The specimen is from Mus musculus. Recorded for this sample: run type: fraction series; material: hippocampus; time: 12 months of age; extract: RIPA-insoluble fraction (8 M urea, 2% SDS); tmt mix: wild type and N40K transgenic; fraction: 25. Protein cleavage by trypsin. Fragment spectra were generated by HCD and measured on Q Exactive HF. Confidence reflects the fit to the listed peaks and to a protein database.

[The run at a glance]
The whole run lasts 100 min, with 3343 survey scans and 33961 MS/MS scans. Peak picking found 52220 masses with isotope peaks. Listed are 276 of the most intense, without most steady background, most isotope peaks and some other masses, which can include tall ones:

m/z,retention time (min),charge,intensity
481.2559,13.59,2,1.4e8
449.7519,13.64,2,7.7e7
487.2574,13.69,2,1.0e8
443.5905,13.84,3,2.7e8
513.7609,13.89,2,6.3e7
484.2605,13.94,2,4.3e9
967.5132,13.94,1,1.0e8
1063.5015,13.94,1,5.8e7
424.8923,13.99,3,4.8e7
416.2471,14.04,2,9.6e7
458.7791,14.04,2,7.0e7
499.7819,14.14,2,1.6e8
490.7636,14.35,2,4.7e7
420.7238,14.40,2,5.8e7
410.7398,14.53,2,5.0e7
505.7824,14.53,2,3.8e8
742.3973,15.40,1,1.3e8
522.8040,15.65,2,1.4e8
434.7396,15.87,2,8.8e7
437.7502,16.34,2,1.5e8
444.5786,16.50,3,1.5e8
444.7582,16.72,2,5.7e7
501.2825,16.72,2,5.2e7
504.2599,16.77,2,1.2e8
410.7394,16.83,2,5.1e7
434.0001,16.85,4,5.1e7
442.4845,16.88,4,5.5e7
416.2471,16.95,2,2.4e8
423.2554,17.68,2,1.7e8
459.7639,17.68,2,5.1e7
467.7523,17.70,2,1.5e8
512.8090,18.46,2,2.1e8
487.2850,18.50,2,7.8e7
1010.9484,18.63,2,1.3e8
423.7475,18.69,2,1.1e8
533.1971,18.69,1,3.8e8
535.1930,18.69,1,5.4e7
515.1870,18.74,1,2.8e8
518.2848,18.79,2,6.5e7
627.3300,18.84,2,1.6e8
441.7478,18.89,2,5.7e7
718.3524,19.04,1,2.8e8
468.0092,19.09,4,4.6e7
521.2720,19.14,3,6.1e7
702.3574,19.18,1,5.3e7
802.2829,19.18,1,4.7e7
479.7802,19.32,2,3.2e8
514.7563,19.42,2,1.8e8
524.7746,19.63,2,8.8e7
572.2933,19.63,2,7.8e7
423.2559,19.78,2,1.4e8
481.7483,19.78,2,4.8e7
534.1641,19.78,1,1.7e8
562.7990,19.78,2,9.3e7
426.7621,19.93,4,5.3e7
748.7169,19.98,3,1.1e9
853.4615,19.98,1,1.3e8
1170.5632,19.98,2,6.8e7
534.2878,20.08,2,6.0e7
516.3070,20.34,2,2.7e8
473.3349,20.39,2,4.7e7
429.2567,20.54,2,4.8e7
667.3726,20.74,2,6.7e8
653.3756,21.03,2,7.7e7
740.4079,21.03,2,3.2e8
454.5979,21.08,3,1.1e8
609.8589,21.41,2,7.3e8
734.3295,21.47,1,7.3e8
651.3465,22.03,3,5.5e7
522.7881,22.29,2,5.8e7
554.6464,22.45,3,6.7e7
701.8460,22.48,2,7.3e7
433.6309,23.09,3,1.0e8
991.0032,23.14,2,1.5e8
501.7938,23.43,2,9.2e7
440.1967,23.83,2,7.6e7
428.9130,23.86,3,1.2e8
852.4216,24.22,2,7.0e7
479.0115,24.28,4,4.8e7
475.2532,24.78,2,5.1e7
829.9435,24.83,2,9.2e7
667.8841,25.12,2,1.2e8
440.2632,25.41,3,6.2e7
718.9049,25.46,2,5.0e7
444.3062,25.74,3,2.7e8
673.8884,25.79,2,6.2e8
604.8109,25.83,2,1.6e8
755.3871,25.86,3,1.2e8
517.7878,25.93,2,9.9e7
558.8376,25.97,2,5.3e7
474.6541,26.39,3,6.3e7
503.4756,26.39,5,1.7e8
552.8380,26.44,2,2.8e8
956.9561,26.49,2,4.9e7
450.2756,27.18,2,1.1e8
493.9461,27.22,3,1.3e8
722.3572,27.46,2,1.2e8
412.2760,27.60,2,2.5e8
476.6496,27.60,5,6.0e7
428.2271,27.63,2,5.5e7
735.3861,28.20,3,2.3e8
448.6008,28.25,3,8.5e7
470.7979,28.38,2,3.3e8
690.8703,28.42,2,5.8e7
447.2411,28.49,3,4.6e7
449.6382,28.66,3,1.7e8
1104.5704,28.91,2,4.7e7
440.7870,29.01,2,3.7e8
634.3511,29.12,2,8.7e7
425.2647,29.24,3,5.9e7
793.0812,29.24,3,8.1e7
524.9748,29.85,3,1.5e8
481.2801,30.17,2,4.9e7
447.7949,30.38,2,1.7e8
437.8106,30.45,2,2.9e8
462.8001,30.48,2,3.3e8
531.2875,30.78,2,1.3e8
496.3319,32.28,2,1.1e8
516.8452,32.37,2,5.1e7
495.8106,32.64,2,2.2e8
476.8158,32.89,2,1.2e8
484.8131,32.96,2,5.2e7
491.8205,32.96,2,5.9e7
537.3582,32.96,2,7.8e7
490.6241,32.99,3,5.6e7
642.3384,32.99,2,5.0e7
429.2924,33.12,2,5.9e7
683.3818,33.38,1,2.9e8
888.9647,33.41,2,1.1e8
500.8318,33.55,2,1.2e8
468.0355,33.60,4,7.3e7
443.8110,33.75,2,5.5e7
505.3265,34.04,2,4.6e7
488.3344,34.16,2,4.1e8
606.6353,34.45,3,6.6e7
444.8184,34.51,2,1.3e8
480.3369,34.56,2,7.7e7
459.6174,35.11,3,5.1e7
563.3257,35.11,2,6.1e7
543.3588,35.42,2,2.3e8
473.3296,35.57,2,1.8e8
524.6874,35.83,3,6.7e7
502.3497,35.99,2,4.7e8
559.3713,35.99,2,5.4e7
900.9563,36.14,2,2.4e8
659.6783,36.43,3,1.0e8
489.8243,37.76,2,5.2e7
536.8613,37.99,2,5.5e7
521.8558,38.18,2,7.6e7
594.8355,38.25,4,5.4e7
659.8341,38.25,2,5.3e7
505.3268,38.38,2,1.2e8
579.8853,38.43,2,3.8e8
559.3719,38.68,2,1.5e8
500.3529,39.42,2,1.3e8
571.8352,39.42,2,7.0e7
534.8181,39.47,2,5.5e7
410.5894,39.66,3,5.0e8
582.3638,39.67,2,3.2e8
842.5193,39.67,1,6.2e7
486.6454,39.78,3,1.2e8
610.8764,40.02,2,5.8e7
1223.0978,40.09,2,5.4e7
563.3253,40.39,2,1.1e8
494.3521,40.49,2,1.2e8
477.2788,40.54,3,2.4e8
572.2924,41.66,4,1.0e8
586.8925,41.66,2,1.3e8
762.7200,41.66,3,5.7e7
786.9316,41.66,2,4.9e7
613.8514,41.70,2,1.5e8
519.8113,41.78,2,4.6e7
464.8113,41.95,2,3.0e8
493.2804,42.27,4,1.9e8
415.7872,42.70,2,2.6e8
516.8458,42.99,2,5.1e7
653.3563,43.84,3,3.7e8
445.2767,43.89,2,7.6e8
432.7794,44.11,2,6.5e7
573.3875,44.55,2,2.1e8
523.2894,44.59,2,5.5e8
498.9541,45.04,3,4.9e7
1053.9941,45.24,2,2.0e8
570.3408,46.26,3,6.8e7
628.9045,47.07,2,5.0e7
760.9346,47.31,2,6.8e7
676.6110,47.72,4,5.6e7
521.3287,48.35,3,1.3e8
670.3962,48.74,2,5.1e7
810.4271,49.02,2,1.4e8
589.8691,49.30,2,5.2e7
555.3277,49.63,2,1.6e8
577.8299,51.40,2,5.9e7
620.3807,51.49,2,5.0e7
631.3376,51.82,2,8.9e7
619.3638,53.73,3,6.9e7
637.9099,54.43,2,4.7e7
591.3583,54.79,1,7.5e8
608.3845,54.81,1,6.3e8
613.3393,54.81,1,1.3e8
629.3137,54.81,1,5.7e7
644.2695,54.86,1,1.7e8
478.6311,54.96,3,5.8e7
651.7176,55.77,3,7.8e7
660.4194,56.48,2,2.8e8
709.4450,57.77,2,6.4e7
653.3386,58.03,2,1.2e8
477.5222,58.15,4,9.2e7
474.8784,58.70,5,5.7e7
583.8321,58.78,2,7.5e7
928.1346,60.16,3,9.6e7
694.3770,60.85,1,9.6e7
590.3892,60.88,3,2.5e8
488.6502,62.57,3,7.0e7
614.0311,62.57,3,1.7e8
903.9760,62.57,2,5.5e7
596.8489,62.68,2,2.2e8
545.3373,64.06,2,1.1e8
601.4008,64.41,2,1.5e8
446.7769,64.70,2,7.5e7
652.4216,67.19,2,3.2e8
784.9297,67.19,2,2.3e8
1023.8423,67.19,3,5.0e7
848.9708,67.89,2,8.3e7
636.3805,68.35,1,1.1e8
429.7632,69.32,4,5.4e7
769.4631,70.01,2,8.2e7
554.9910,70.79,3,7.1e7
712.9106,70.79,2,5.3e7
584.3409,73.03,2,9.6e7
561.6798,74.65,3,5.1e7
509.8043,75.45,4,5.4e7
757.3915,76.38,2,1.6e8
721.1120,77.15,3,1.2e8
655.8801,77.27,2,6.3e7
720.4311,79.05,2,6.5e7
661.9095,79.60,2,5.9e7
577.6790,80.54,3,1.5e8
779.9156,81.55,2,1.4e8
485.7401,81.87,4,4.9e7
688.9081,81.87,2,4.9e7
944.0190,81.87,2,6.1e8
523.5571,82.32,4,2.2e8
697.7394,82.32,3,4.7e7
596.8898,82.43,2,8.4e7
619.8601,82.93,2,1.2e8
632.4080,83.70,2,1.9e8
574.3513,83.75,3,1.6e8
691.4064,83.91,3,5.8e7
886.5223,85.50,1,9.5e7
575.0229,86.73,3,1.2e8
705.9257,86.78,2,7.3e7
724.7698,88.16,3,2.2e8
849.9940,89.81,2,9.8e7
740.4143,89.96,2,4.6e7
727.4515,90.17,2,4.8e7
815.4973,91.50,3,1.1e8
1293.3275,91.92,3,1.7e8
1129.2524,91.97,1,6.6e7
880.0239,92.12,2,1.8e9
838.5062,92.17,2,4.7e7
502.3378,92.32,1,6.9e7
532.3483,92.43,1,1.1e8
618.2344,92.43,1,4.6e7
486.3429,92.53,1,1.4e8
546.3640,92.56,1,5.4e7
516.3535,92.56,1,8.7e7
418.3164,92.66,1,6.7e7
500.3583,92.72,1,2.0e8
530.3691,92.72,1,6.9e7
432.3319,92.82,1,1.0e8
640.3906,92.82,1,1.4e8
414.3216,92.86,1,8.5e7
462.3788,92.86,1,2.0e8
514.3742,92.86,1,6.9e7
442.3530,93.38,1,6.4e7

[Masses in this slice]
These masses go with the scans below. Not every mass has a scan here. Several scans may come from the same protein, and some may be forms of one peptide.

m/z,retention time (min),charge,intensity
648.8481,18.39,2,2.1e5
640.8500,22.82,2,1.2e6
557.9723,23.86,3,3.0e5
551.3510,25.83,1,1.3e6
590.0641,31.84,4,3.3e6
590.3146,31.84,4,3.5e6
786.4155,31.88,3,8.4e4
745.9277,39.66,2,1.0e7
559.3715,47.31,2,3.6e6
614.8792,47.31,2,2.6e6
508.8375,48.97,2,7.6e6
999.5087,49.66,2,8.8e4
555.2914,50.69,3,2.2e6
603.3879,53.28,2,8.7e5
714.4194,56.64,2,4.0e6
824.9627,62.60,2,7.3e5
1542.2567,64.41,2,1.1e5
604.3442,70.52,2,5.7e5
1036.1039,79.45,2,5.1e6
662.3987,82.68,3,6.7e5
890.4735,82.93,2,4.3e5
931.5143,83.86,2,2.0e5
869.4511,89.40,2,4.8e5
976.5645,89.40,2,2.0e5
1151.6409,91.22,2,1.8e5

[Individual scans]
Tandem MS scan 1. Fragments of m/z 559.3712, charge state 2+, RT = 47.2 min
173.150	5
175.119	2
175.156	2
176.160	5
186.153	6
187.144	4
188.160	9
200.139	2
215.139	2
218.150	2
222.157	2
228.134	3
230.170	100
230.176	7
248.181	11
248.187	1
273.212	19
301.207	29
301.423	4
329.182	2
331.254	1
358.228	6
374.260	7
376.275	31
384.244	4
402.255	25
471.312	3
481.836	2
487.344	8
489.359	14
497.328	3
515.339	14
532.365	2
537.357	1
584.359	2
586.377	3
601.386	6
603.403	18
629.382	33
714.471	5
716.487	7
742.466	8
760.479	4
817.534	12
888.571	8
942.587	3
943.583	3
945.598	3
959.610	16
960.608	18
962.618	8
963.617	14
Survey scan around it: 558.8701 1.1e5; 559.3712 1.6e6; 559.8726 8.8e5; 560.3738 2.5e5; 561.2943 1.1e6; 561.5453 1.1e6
Proposed peptide: not identified

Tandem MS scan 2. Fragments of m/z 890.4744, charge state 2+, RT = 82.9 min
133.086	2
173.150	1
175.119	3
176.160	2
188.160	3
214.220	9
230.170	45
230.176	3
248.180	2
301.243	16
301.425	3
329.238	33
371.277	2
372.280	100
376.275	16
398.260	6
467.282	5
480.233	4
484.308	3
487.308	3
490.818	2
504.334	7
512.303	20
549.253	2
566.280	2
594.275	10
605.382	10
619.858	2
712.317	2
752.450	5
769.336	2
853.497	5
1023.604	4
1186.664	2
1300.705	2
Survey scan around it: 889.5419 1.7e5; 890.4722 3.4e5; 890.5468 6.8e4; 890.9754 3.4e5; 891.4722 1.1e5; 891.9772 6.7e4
Proposed peptide: [TMT6plex]-VC[Trioxidation]NYGLTFTQK[TMT6plex]
Assignment confidence: 0.90
Labelled peaks: cleaved tag = 230.170, b1 = 329.238, y7 2+ = 512.303, a1 = 301.243, y1 = 376.275, y3 = 605.382, b3 = 594.275, y2 = 504.334, y4 = 752.450, y5 = 853.497, y7 = 1023.604, b2 = 480.233, y2-NH3 = 487.308, a3 = 566.280, y8 = 1186.664, y9 = 1300.705

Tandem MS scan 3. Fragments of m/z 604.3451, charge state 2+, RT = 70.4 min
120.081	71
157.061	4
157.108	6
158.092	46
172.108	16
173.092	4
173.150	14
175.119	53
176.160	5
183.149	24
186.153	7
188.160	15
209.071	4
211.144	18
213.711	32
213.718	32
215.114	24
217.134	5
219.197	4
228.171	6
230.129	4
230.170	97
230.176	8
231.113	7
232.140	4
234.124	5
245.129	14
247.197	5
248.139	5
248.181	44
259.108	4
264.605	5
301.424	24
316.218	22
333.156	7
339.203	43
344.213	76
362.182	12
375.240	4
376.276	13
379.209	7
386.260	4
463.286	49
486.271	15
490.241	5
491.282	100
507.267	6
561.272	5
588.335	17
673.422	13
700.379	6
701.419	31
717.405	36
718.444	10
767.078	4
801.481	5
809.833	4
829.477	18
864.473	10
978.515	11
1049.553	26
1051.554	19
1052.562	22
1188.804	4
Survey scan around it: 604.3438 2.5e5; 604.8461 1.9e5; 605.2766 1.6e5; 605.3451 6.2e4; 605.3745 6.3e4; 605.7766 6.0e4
Proposed peptide: [TMT6plex]-NFPLQFGR
Assignment confidence: 0.99
Labelled peaks: b2 = 491.282, cleaved tag = 230.170, b1 = 344.213, imm F = 120.081, y1 = 175.119, a2 = 463.286, y1-NH3 = 158.092, int(PLQ) = 339.203, y6 = 717.405, b4 = 701.419, int(PL-CO) = 183.149, y2-NH3 = 215.114, a1 = 316.218, int(PL) = 211.144, b5 = 829.477, b3 = 588.335, int(FPLQ) = 486.271, int(FP) = 245.129, a4 = 673.422, y3-NH3 = 362.182, y7 = 864.473, int(QFG) = 333.156, y3 = 379.209, y1-H2O = 157.108, y6-NH3 = 700.379, y4 = 507.267, int(FP-CO) = 217.134, y4-NH3 = 490.241, a5 = 801.481, y2 = 232.140

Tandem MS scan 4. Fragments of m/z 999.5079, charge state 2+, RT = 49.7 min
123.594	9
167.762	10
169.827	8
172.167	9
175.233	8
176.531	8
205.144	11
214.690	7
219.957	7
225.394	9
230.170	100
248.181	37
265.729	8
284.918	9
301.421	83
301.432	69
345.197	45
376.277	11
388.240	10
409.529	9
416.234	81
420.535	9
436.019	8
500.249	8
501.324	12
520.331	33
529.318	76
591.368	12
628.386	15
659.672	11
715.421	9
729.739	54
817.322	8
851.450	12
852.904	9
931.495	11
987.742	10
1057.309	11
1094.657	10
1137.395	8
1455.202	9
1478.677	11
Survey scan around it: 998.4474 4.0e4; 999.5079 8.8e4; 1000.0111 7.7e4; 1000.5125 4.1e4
Proposed peptide: [TMT6plex]-DALVSTDSEMEAGSK[TMT6plex]
Assignment confidence: 0.99
Labelled peaks: cleaved tag = 230.170, b2 = 416.234, b3 = 529.318, b1 = 345.197, y3 = 520.331, b4 = 628.386, a3 = 501.324, y6 = 851.450, y4 = 591.368, y1 = 376.277, b7 = 931.495, b12 = 1478.677, a2 = 388.240, b5 = 715.421

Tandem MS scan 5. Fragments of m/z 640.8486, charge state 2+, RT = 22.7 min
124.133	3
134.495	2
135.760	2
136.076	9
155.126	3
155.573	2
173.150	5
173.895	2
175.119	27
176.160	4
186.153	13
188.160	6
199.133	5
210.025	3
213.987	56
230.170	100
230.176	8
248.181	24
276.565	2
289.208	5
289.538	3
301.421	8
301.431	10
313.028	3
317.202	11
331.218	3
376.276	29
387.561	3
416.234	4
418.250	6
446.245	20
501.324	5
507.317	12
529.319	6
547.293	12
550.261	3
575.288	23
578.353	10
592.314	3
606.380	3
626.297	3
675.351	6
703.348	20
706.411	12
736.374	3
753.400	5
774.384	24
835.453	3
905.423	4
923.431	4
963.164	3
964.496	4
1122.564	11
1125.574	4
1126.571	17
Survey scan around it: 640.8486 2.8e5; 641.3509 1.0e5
Proposed peptide: [TMT6plex]-SEEQAMK[TMT6plex]
Assignment confidence: 0.99
Labelled peaks: cleaved tag = 230.170, y1 = 376.276, b5 = 774.384, b3 = 575.288, b2 = 446.245, b4 = 703.348, y2 = 507.317, a3 = 547.293, y4 = 706.411, b1 = 317.202, y3 = 578.353, a4 = 675.351, a2 = 418.250, a1 = 289.208, y6 = 964.496, b6 = 905.423, y5 = 835.453

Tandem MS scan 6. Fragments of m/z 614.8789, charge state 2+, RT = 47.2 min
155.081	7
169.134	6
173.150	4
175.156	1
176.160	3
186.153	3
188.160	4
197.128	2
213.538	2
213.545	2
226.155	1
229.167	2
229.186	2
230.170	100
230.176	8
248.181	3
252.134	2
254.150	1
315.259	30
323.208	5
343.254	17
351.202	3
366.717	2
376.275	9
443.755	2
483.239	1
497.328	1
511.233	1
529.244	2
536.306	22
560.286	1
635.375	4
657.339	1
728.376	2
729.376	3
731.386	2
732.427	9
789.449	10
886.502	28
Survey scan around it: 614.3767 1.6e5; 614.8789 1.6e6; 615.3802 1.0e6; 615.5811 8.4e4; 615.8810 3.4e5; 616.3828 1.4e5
Proposed peptide: [TMT6plex]-IPGPVC[Carbamidomethyl]K[TMT6plex]
Assignment confidence: 0.99
Labelled peaks: cleaved tag = 230.170, a1 = 315.259, y6 = 886.502, y2 = 536.306, b1 = 343.254, y5 = 789.449, y1 = 376.275, y4 = 732.427, int(PG) = 155.081, int(PV-CO) = 169.134, y3 = 635.375, int(PGPV) = 351.202, y4 2+ = 366.717, int(PGP) = 252.134, int(PV) = 197.128, y6 2+ = 443.755, b3 = 497.328, int(GPV) = 254.150, int(PGPVC[Carbamidomethyl]) = 511.233

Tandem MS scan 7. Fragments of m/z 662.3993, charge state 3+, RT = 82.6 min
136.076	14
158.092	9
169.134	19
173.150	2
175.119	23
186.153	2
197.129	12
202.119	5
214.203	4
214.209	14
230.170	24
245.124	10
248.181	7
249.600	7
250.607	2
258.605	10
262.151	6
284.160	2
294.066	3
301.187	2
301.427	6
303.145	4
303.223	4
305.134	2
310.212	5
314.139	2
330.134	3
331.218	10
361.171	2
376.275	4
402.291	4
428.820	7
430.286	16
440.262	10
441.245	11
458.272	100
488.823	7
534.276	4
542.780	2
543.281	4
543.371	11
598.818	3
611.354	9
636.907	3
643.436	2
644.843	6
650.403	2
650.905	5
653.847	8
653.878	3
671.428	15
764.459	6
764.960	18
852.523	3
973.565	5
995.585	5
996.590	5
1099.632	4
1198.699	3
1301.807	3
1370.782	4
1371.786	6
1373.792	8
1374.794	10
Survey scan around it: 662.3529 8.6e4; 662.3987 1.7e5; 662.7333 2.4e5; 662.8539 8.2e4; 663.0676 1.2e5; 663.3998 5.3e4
Proposed peptide: [TMT6plex]-TVLQYRPVLIDPVSR
Assignment confidence: 0.99
Labelled peaks: y4 = 458.272, cleaved tag = 230.170, y1 = 175.119, int(PV-CO) = 169.134, b2 = 430.286, b4 = 671.428, imm Y = 136.076, int(PV) = 197.129, b3 = 543.371, y4-NH3 = 441.245, y2-NH3 = 245.124, y4-H2O = 440.262, b1 = 331.218, y1-NH3 = 158.092, b11 2+ = 764.459, y2 = 262.151, y9 = 995.585, y9 iso1 = 996.590, int(PVL) = 310.212, b6-NH3 = 973.565, a1 = 303.223, a2 = 402.291, a4 = 643.436, int(PVS) = 284.160, b9 2+ = 650.403

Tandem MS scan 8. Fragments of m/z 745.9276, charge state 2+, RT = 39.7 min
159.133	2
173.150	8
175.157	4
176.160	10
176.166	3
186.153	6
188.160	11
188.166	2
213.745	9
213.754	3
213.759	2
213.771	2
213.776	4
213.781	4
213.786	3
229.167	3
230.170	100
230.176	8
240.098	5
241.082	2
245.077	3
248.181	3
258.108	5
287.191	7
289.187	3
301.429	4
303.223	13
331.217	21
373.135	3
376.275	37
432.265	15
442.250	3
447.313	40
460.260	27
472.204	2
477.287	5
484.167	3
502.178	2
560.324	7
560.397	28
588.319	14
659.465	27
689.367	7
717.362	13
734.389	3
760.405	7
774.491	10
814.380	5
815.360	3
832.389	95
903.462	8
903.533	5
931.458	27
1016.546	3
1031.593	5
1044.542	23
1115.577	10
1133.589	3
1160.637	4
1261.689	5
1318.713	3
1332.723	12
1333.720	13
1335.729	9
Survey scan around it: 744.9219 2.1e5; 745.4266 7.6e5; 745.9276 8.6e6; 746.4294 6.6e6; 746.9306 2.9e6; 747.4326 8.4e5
Proposed peptide: [TMT6plex]-TEQEDVLAK[TMT6plex]
Assignment confidence: 0.99
Labelled peaks: cleaved tag = 230.170, b5 = 832.389, y2 = 447.313, y1 = 376.275, y3 = 560.397, b6 = 931.458, y4 = 659.465, b2 = 460.260, b7 = 1044.542, b1 = 331.217, a2 = 432.265, b3 = 588.319, b4 = 717.362, a1 = 303.223, y5 = 774.491, b8 = 1115.577, a6 = 903.462, a3 = 560.324, a4 = 689.367, y7 = 1031.593, b5-H2O = 814.380, int(EQ) = 258.108, int(EQ-H2O) = 240.098, y6 = 903.533, y8 = 1160.637, a7 = 1016.546, int(QED) = 373.135, b2-H2O = 442.250, b5-NH3 = 815.360, int(ED) = 245.077, int(EQED) = 502.178, int(QEDV) = 472.204

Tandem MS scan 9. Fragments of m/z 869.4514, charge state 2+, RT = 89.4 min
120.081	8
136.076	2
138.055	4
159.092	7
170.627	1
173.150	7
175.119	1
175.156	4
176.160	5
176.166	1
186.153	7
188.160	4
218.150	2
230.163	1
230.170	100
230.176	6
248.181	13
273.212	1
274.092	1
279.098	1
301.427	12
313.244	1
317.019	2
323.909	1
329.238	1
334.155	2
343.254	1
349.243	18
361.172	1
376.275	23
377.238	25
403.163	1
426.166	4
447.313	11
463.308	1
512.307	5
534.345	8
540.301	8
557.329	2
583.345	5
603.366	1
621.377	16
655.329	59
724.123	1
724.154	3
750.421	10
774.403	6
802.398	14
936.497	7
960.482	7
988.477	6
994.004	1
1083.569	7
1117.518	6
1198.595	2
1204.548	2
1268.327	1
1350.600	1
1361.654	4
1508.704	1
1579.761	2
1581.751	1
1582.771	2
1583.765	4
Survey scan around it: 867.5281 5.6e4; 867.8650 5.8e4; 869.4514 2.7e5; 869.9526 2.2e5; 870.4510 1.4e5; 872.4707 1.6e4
Proposed peptide: [TMT6plex]-FYDFWESSAK[TMT6plex]
Assignment confidence: 0.99
Labelled peaks: cleaved tag = 230.170, b3 = 655.329, b1 = 377.238, y1 = 376.275, a1 = 349.243, y4 = 621.377, b4 = 802.398, y2 = 447.313, y5 = 750.421, b2 = 540.301, imm F = 120.081, y3 = 534.345, imm W = 159.092, y7 = 1083.569, y6 = 936.497, a5 = 960.482, b5 = 988.477, a4 = 774.403, b6 = 1117.518, a2 = 512.307, y9 = 1361.654, int(YDF) = 426.166, y8 = 1198.595, int(FW) = 334.155, imm Y = 136.076, b7 = 1204.548, int(YD) = 279.098, y4-H2O = 603.366, int(WES) = 403.163

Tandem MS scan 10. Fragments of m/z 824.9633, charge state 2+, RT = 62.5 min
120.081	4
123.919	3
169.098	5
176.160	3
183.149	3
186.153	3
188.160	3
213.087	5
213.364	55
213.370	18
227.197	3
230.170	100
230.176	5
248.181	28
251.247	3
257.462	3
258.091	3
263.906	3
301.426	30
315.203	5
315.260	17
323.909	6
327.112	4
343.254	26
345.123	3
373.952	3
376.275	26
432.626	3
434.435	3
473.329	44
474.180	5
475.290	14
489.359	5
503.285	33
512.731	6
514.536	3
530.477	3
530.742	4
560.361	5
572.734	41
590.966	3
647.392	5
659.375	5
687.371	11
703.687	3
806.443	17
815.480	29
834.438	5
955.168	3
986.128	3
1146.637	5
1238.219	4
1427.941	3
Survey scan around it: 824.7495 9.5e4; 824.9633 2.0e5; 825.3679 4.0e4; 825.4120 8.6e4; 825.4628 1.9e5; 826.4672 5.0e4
Proposed peptide: [TMT6plex]-LC[Carbamidomethyl]PSFPASSPK[TMT6plex]
Assignment confidence: 0.99
Labelled peaks: cleaved tag = 230.170, y2 = 473.329, b2 = 503.285, y6 = 815.480, b1 = 343.254, y1 = 376.275, a5 = 806.443, a1 = 315.260, a2 = 475.290, b4 = 687.371, y9 = 1146.637, a4 = 659.375, y3 = 560.361, y4 = 647.392, b5 = 834.438, int(C[Carbamidomethyl]PS-H2O) = 327.112, imm F = 120.081, int(C[Carbamidomethyl]PS) = 345.123

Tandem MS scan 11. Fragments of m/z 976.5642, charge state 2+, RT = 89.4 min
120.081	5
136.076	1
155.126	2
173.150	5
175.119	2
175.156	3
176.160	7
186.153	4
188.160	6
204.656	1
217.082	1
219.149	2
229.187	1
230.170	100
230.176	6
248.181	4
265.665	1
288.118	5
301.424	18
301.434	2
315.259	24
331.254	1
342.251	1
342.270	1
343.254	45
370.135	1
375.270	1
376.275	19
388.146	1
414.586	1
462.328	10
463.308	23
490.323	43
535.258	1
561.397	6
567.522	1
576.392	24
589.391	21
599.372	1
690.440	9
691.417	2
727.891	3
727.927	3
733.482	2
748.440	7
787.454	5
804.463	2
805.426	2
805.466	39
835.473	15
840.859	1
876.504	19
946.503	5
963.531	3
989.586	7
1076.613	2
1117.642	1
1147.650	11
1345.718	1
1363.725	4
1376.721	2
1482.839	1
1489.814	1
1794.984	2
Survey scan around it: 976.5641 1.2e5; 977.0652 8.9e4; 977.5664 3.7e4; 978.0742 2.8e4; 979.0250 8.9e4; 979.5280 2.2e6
Proposed peptide: [TMT6plex]-LFVTDALQSGDISK[TMT6plex]
Assignment confidence: 0.99
Labelled peaks: cleaved tag = 230.170, b1 = 343.254, b2 = 490.323, b5 = 805.466, y3 = 576.392, a1 = 315.259, y2 = 463.308, b3 = 589.391, b6 = 876.504, y1 = 376.275, y6 = 835.473, y9 = 1147.650, a2 = 462.328, b4 = 690.440, b7 = 989.586, y5 = 748.440, a3 = 561.397, imm F = 120.081, b5-H2O = 787.454, y7-NH3 = 946.503, int(TDA) = 288.118, y11 = 1363.725, y7 = 963.531, b11 = 1376.721, y4 = 691.417, y8 = 1076.613, b12 = 1489.814, y11-H2O = 1345.718, int(QSGD) = 388.146, int(TD) = 217.082, b8 = 1117.642

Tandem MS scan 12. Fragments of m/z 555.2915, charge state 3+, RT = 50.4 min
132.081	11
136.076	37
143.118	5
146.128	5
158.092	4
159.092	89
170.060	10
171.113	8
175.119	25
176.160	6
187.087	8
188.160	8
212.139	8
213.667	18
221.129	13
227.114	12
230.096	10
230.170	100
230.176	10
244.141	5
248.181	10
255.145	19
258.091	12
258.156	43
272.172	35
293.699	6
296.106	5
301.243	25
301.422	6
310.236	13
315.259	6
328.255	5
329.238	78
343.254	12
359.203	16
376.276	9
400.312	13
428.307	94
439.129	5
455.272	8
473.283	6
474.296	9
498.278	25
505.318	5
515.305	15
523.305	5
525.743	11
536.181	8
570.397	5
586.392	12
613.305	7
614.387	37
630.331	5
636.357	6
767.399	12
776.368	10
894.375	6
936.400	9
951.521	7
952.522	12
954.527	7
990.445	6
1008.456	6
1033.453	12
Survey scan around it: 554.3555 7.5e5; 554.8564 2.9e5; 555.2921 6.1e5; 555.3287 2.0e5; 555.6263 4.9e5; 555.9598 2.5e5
Proposed peptide: [TMT6plex]-VVWPC[Carbamidomethyl]YDSRPR
Assignment confidence: 0.99
Labelled peaks: cleaved tag = 230.170, b2 = 428.307, imm W = 159.092, b1 = 329.238, y4 2+ = 258.156, imm Y = 136.076, b3 = 614.387, y2 = 272.172, a1 = 301.243, y1 = 175.119, y4-NH3 = 498.278, y2-NH3 = 255.145, y4 = 515.305, a2 = 400.312, int(PC[Carbamidomethyl]) = 258.091, a3 = 586.392, y8-NH3 = 1033.453, y8 2+ = 525.743, y6-NH3 = 776.368, int(PC[Carbamidomethyl]-CO) = 230.096, y7-NH3 = 936.400, int(PC[Carbamidomethyl]YD) = 536.181, y5-NH3 = 613.305, int(C[Carbamidomethyl]YD) = 439.129, int(SR) = 244.141, y5 = 630.331, y1-NH3 = 158.092

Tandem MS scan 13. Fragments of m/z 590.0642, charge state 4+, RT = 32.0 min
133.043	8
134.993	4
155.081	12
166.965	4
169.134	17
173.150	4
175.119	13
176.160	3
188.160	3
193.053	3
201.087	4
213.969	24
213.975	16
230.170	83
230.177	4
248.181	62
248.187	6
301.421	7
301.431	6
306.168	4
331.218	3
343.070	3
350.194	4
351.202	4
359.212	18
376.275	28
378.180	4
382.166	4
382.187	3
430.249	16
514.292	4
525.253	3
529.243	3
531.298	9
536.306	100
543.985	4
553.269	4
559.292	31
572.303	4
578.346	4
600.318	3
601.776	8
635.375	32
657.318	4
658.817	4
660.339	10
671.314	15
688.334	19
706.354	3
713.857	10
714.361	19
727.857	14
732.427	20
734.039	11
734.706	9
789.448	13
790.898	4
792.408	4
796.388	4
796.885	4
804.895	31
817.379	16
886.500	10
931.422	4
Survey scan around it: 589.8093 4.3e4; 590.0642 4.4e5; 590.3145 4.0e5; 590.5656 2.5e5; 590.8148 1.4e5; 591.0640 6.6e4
Against scan 6, this peptide measures about 1128.48 Da heavier. The peaks in common include scan 6's y1, y2, y3, y4, y5 and y6.
Proposed peptide: [TMT6plex]-EAEEENRDRIPGPVC[Carbamidomethyl]K[TMT6plex]
Assignment confidence: 0.99
Labelled peaks: y2 = 536.306, cleaved tag = 230.170, y3 = 635.375, b3 = 559.292, b12-NH3 2+ = 804.895, y1 = 376.275, y4 = 732.427, b4 = 688.334, b1 = 359.212, b5 = 817.379, b2 = 430.249, b9-NH3 2+ = 671.314, b10-NH3 2+ = 727.857, y5 = 789.448, int(PG) = 155.081, a4 = 660.339, y6 = 886.500, a3 = 531.298, b8 2+ = 601.776, imm C(cam) = 133.043, int(PGPV) = 351.202, y11 3+ = 514.292, int(AE) = 201.087, y8 2+ = 578.346, b6 = 931.422, a1 = 331.218, y13 3+ = 600.318

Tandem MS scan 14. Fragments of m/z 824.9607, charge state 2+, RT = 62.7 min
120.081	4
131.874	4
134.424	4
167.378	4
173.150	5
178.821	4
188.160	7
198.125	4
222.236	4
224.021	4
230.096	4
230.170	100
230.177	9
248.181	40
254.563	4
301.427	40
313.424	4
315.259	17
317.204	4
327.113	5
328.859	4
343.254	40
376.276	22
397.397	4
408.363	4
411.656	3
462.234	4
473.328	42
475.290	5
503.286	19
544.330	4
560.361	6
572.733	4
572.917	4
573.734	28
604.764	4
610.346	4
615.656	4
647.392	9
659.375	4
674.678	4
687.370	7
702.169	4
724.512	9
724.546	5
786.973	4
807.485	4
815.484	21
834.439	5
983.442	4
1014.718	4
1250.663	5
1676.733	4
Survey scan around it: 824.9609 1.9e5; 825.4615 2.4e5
The same precursor as scan 10 and at about the same time. Recurring here: that scan's b2, b4, b5, y1, y2, y3, y4 and y6.
Proposed peptide: [TMT6plex]-LC[Carbamidomethyl]PSFPASSPK[TMT6plex]
Assignment confidence: 0.99
Labelled peaks: cleaved tag = 230.170, y2 = 473.328, b1 = 343.254, y1 = 376.276, y6 = 815.484, b2 = 503.286, a1 = 315.259, y4 = 647.392, b4 = 687.370, y3 = 560.361, a2 = 475.290, b5 = 834.439, a4 = 659.375, imm F = 120.081

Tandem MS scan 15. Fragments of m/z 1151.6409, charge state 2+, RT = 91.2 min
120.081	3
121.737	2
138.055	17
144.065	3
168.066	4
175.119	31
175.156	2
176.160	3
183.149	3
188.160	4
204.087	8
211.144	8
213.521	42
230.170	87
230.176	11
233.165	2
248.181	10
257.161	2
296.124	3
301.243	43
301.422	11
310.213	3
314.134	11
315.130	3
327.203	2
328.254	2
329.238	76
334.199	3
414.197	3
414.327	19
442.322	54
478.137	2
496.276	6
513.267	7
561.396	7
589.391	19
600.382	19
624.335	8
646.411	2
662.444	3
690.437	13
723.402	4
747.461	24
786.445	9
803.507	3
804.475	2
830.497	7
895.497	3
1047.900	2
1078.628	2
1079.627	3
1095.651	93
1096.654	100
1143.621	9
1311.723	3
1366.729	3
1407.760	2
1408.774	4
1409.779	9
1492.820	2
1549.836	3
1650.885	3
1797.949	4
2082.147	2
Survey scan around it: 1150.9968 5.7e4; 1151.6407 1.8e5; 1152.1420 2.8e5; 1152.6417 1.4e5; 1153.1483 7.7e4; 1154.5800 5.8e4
Proposed peptide: [TMT6plex]-VIFTGM[Oxidation]PTDPLVGEQVVVR
Assignment confidence: 0.99
Labelled peaks: y10 iso1 = 1096.654, y10 = 1095.651, cleaved tag = 230.170, b1 = 329.238, b2 = 442.322, a1 = 301.243, y1 = 175.119, b5 = 747.461, a2 = 414.327, b3 = 589.391, y5 = 600.382, b4 = 690.437, int(PTD) = 314.134, b9-CH4SO = 1143.621, y7 = 786.445, int(PLVGEQ) = 624.335, int(PL) = 211.144, b6-CH4SO = 830.497, a3 = 561.396, int(PLVGE) = 496.276, y13 = 1408.774, int(PLV) = 310.213, int(GEQ) = 315.130, int(PL-CO) = 183.149, y10-NH3 iso1 = 1079.627, int(PTD-H2O) = 296.124, int(VGEQ) = 414.197, imm F = 120.081, y12 = 1311.723, a4 = 662.444, int(QVV) = 327.203, y2-NH3 = 257.161, y10-NH3 = 1078.628

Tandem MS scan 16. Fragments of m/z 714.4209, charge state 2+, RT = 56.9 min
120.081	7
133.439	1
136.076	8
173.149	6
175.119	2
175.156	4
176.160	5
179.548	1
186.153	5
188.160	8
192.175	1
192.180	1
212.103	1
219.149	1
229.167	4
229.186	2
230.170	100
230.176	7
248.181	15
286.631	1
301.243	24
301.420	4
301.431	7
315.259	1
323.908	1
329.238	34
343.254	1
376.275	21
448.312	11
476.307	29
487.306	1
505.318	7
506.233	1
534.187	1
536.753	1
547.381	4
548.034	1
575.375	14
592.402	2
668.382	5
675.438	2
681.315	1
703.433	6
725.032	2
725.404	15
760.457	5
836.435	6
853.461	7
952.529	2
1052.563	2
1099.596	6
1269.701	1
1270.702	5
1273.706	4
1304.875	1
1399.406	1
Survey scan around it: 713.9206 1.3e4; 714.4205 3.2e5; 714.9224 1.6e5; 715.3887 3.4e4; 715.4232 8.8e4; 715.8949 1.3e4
Proposed peptide: [TMT6plex]-VFVQGYEK[TMT6plex]
Assignment confidence: 0.99
Labelled peaks: cleaved tag = 230.170, b1 = 329.238, b2 = 476.307, a1 = 301.243, y1 = 376.275, y4 = 725.404, b3 = 575.375, a2 = 448.312, imm Y = 136.076, imm F = 120.081, y5 = 853.461, y2 = 505.318, y7 = 1099.596, y5-NH3 = 836.435, b4 = 703.433, b5 = 760.457, y3 = 668.382, a3 = 547.381, a4 = 675.438, b7 = 1052.563, y6 = 952.529, y2-H2O = 487.306

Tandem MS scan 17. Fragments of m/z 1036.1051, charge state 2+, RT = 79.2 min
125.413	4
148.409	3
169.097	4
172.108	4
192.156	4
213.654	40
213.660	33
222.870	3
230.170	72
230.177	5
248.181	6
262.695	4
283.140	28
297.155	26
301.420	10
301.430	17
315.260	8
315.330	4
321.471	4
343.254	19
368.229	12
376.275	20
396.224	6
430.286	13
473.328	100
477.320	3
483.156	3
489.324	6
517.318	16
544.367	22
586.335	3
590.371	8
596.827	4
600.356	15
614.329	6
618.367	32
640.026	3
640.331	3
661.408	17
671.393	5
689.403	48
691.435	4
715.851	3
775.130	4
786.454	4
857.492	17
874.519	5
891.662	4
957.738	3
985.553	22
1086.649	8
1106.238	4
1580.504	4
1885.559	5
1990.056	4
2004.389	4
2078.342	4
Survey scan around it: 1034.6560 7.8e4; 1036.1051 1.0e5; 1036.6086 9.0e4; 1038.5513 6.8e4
Proposed peptide: [TMT6plex]-LSSTAPAQPGQLFAPK[TMT6plex]
Assignment confidence: 0.99
Labelled peaks: y2 = 473.328, cleaved tag = 230.170, b5 = 689.403, b4 = 618.367, int(QPG) = 283.140, int(PAQ) = 297.155, y3 = 544.367, b8 = 985.553, y1 = 376.275, b1 = 343.254, a5 = 661.408, b7 = 857.492, b3 = 517.318, b4-H2O = 600.356, b2 = 430.286, a4 = 590.371, a1 = 315.260, y8 = 1086.649, int(PGQLFA) = 614.329, int(PGQL) = 396.224, a3 = 489.324, b5-H2O = 671.393, y4 = 691.435, b6 = 786.454, int(AP) = 169.097

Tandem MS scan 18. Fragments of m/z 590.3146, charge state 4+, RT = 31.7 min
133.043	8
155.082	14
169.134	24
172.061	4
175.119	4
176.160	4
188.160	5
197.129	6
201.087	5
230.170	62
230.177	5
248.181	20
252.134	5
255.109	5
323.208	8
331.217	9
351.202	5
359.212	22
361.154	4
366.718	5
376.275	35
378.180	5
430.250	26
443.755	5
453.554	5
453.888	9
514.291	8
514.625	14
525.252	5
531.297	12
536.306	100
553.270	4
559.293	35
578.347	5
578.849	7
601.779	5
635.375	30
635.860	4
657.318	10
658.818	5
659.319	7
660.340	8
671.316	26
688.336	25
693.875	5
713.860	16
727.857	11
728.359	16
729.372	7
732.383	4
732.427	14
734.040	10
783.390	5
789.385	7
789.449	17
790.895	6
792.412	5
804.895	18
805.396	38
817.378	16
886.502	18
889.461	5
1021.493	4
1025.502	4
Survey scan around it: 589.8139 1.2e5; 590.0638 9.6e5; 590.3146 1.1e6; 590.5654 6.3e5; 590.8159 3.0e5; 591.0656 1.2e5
Proposed peptide: [TMT6plex]-EAEEENRDRIPGPVC[Carbamidomethyl]K[TMT6plex] via the M+1 peak
Assignment confidence: 0.99
Labelled peaks: y2 = 536.306, cleaved tag = 230.170, b12-NH3 2+ iso1 = 805.396, b3 = 559.293, y1 = 376.275, y3 = 635.375, b9-NH3 2+ = 671.316, b2 = 430.250, b4 = 688.336, int(PV-CO) = 169.134, b1 = 359.212, b12-NH3 2+ = 804.895, y6 = 886.502, y5 = 789.449, b10-NH3 2+ iso1 = 728.359, b5 = 817.378, y4 = 732.427, int(PG) = 155.082, y11 3+ iso1 = 514.625, a3 = 531.297, b10-NH3 2+ = 727.857, a1 = 331.217, b9 3+ iso1 = 453.888, y11 3+ = 514.291, a4 = 660.340, imm C(cam) = 133.043, a5 = 789.385, y8 2+ iso1 = 578.849, int(PV) = 197.129, int(PGPV) = 351.202, y8 2+ = 578.347, b8 2+ = 601.779, b9 3+ = 453.554, int(AE) = 201.087, y4 2+ = 366.718, int(PGP) = 252.134, y6 2+ = 443.755, y9 2+ = 635.860

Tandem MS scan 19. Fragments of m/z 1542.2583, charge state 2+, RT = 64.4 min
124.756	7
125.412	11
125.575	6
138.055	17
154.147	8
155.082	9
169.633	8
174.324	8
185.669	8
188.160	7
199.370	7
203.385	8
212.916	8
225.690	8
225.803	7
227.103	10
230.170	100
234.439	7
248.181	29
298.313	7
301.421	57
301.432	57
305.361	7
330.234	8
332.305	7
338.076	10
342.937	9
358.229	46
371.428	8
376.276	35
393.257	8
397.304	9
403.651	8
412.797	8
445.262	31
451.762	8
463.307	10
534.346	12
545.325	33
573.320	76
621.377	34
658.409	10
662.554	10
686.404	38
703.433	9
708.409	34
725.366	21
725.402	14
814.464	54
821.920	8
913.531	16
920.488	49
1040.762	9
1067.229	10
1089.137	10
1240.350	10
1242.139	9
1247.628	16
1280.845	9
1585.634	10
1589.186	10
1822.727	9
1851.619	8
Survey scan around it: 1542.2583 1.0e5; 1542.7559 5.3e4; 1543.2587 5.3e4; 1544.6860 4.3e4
Proposed peptide: [TMT6plex]-QSQIQVFEDGADTTSPETPDSSASK[TMT6plex]
Assignment confidence: 0.99
Labelled peaks: cleaved tag = 230.170, b3 = 573.320, b5 = 814.464, y7 = 920.488, b1 = 358.229, b4 = 686.404, y1 = 376.276, y4 = 621.377, y5 = 708.409, a3 = 545.325, b2 = 445.262, y10 = 1247.628, b6 = 913.531, y3 = 534.346, y2 = 463.307, int(PE) = 227.103, a4 = 658.409, a1 = 330.234

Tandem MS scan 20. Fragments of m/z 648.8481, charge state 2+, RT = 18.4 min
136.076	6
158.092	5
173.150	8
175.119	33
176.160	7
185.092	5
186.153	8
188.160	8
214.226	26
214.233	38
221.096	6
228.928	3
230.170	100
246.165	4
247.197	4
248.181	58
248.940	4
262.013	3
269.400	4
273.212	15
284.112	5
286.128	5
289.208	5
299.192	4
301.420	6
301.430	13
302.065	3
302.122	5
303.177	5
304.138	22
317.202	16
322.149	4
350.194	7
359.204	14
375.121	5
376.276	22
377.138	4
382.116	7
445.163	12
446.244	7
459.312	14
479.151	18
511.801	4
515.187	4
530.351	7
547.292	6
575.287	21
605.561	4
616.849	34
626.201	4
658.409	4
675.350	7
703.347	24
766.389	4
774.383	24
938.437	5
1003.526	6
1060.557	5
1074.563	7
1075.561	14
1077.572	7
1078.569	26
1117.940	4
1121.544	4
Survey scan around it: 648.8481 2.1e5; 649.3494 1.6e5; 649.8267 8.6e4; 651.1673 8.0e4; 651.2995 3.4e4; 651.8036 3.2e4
Compared with scan 5, this peptide measures about 16.00 Da heavier. The peaks in common include that scan's b1, b2, b3, b4, b5 and y1.
Proposed peptide: [TMT6plex]-SEEQAM[Oxidation]K[TMT6plex]
Assignment confidence: 0.98
Labelled peaks: cleaved tag = 230.170, precursor-CH4SO 2+ = 616.849, b4 = 703.347, b5 = 774.383, y1 = 376.276, b3 = 575.287, b1 = 317.202, y2-CH4SO = 459.312, y3-CH4SO = 530.351, a4 = 675.350, b2 = 446.244, a3 = 547.292, a1 = 289.208, y4-CH4SO = 658.409

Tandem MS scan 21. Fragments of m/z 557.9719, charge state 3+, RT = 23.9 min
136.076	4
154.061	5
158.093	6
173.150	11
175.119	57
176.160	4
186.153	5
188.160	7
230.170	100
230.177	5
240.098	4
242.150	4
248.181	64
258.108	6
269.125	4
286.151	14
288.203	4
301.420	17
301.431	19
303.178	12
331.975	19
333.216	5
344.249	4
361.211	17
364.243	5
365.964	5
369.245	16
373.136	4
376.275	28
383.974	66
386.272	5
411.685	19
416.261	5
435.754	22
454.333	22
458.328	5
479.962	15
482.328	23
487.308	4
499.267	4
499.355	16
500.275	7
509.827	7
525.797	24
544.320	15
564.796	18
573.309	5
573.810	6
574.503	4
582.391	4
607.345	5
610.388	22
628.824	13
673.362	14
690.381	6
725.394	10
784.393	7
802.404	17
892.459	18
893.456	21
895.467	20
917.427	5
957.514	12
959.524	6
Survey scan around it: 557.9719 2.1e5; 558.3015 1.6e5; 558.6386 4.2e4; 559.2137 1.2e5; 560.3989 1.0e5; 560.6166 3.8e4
Proposed peptide: [TMT6plex]-RLQQDEEQLQR
Assignment confidence: 0.99
Labelled peaks: cleaved tag = 230.170, y1 = 175.119, b2-NH3 = 482.328, b5 2+ = 435.754, b3-NH3 = 610.388, b7 2+ = 564.796, y6 = 802.404, b2 = 499.355, y4 = 544.320, y2-NH3 = 286.151, y5 = 673.362, b8 2+ = 628.824, y2 = 303.178, b6 2+ = 500.275, y6-H2O = 784.393, y1-NH3 = 158.093, b1 = 386.272, y3 = 416.261, y7 = 917.427, int(QDE) = 373.136

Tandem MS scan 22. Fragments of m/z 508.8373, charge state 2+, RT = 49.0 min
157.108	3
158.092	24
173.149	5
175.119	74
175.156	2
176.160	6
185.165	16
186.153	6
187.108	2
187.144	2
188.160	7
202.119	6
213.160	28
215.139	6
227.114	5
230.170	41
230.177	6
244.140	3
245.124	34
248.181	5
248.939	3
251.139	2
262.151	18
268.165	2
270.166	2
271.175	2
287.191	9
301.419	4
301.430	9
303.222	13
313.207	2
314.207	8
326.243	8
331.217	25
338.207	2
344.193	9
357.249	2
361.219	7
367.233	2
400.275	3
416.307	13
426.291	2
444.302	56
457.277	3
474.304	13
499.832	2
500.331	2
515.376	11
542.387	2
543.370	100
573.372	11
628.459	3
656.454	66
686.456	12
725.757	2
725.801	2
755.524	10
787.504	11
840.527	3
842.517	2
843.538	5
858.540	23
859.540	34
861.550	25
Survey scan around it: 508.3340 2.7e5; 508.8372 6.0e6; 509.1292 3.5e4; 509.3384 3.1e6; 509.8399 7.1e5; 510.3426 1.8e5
Proposed peptide: [TMT6plex]-TLVLVSR
Assignment confidence: 0.99
Labelled peaks: b3 = 543.370, y1 = 175.119, b4 = 656.454, b2 = 444.302, cleaved tag = 230.170, y2-NH3 = 245.124, int(LV) = 213.160, b1 = 331.217, y1-NH3 = 158.092, y2 = 262.151, int(LV-CO) = 185.165, a1 = 303.222, y4 = 474.304, a2 = 416.307, y6 = 686.456, y5 = 573.372, a3 = 515.376, b5 = 755.524, y3-NH3 = 344.193, y5 2+ = 287.191, int(LVL) = 326.243, y3 = 361.219, y4-NH3 = 457.277, y2-H2O = 244.140, y1-H2O = 157.108, a4 = 628.459, b2-H2O = 426.291, int(VS) = 187.108, precursor-H2O 2+ = 499.832

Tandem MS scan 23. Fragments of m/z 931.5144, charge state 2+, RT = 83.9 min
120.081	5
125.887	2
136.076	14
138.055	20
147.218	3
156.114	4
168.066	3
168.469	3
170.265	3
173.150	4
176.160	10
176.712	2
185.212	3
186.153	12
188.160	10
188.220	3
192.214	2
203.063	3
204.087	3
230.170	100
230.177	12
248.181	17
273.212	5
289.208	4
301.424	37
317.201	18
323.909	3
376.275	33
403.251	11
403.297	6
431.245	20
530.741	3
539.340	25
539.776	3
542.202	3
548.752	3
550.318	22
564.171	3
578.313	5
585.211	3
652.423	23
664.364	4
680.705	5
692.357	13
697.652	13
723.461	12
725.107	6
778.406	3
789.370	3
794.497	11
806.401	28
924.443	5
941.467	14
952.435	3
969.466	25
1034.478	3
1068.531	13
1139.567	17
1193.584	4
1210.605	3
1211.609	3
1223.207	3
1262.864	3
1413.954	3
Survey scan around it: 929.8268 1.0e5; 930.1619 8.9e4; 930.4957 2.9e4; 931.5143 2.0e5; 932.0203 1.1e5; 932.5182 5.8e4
Proposed peptide: [TMT6plex]-SNFNNYVAAIYK[TMT6plex]
Assignment confidence: 0.99
Labelled peaks: cleaved tag = 230.170, y1 = 376.275, b5 = 806.401, y2 = 539.340, b6 = 969.466, y3 = 652.423, a3 = 550.318, b2 = 431.245, b1 = 317.201, b8 = 1139.567, imm Y = 136.076, a6 = 941.467, b7 = 1068.531, b4 = 692.357, y4 = 723.461, y5 = 794.497, a2 = 403.251, b3 = 578.313, imm F = 120.081, a1 = 289.208, a4 = 664.364, b9-NH3 = 1193.584, b9 iso1 = 1211.609, b6-NH3 = 952.435, b9 = 1210.605, b5-NH3 = 789.370, a5 = 778.406

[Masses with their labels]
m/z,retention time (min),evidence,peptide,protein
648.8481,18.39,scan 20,[TMT6plex]-SEEQAM[Oxidation]K[TMT6plex],Rbm12b1 (or a close relative)
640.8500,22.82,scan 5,[TMT6plex]-SEEQAMK[TMT6plex],Rbm12b1 (or a close relative)
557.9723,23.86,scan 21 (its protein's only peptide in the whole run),[TMT6plex]-RLQQDEEQLQR,Tchh (rests on one peptide)
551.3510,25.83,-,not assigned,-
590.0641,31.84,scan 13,[TMT6plex]-EAEEENRDRIPGPVC[Carbamidomethyl]K[TMT6plex],Brix1
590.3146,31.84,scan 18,[TMT6plex]-EAEEENRDRIPGPVC[Carbamidomethyl]K[TMT6plex] via the M+1 peak,Brix1
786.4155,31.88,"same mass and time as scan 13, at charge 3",[TMT6plex]-EAEEENRDRIPGPVC[Carbamidomethyl]K[TMT6plex],Brix1
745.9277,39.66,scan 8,[TMT6plex]-TEQEDVLAK[TMT6plex],Pde4d
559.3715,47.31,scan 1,not assigned,-
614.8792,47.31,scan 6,[TMT6plex]-IPGPVC[Carbamidomethyl]K[TMT6plex],Brix1
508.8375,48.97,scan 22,[TMT6plex]-TLVLVSR,Sbf1
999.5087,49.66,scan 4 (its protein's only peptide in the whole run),[TMT6plex]-DALVSTDSEMEAGSK[TMT6plex],Arhgap25 (rests on one peptide)
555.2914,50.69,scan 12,[TMT6plex]-VVWPC[Carbamidomethyl]YDSRPR,Sbf1
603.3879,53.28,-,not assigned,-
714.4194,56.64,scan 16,[TMT6plex]-VFVQGYEK[TMT6plex],Yars1
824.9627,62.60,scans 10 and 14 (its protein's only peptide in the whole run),[TMT6plex]-LC[Carbamidomethyl]PSFPASSPK[TMT6plex],Irs2 (rests on one peptide)
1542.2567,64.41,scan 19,[TMT6plex]-QSQIQVFEDGADTTSPETPDSSASK[TMT6plex],Dctn1
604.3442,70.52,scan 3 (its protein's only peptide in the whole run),[TMT6plex]-NFPLQFGR,Cwf19l1 (rests on one peptide)
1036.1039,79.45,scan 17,[TMT6plex]-LSSTAPAQPGQLFAPK[TMT6plex],Sbf1
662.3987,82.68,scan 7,[TMT6plex]-TVLQYRPVLIDPVSR,Rbm12b1 (or a close relative)
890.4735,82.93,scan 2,[TMT6plex]-VC[Trioxidation]NYGLTFTQK[TMT6plex],Vdac3
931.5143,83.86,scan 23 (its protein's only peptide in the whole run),[TMT6plex]-SNFNNYVAAIYK[TMT6plex],Plpp2 (rests on one peptide)
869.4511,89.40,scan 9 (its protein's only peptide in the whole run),[TMT6plex]-FYDFWESSAK[TMT6plex],Wnk2 (rests on one peptide)
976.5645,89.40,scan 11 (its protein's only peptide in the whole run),[TMT6plex]-LFVTDALQSGDISK[TMT6plex],Tmem126b (rests on one peptide)
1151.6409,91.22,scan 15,[TMT6plex]-VIFTGM[Oxidation]PTDPLVGEQVVVR,Sbf1

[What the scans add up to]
- Scans 5, 7 and 20: 2 peptides of RNA-binding protein 12B-A (Rbm12b1, Q80YR9). These scans cover residues 345-359 and 451-457 of its 836 residues. Each could also come from a close relative.
- Scans 6, 13 and 18: 2 peptides of Ribosome biogenesis protein BRX1 homolog (Brix1, Q9DCA5). These scans cover residues 38-53 of its 353 residues.
- Scans 12, 15, 17 and 22: 4 peptides of Myotubularin-related protein 5 (Sbf1, Q6ZPE2). These scans cover residues 116-138, 936-954 and 1634-1644 of its 1867 residues.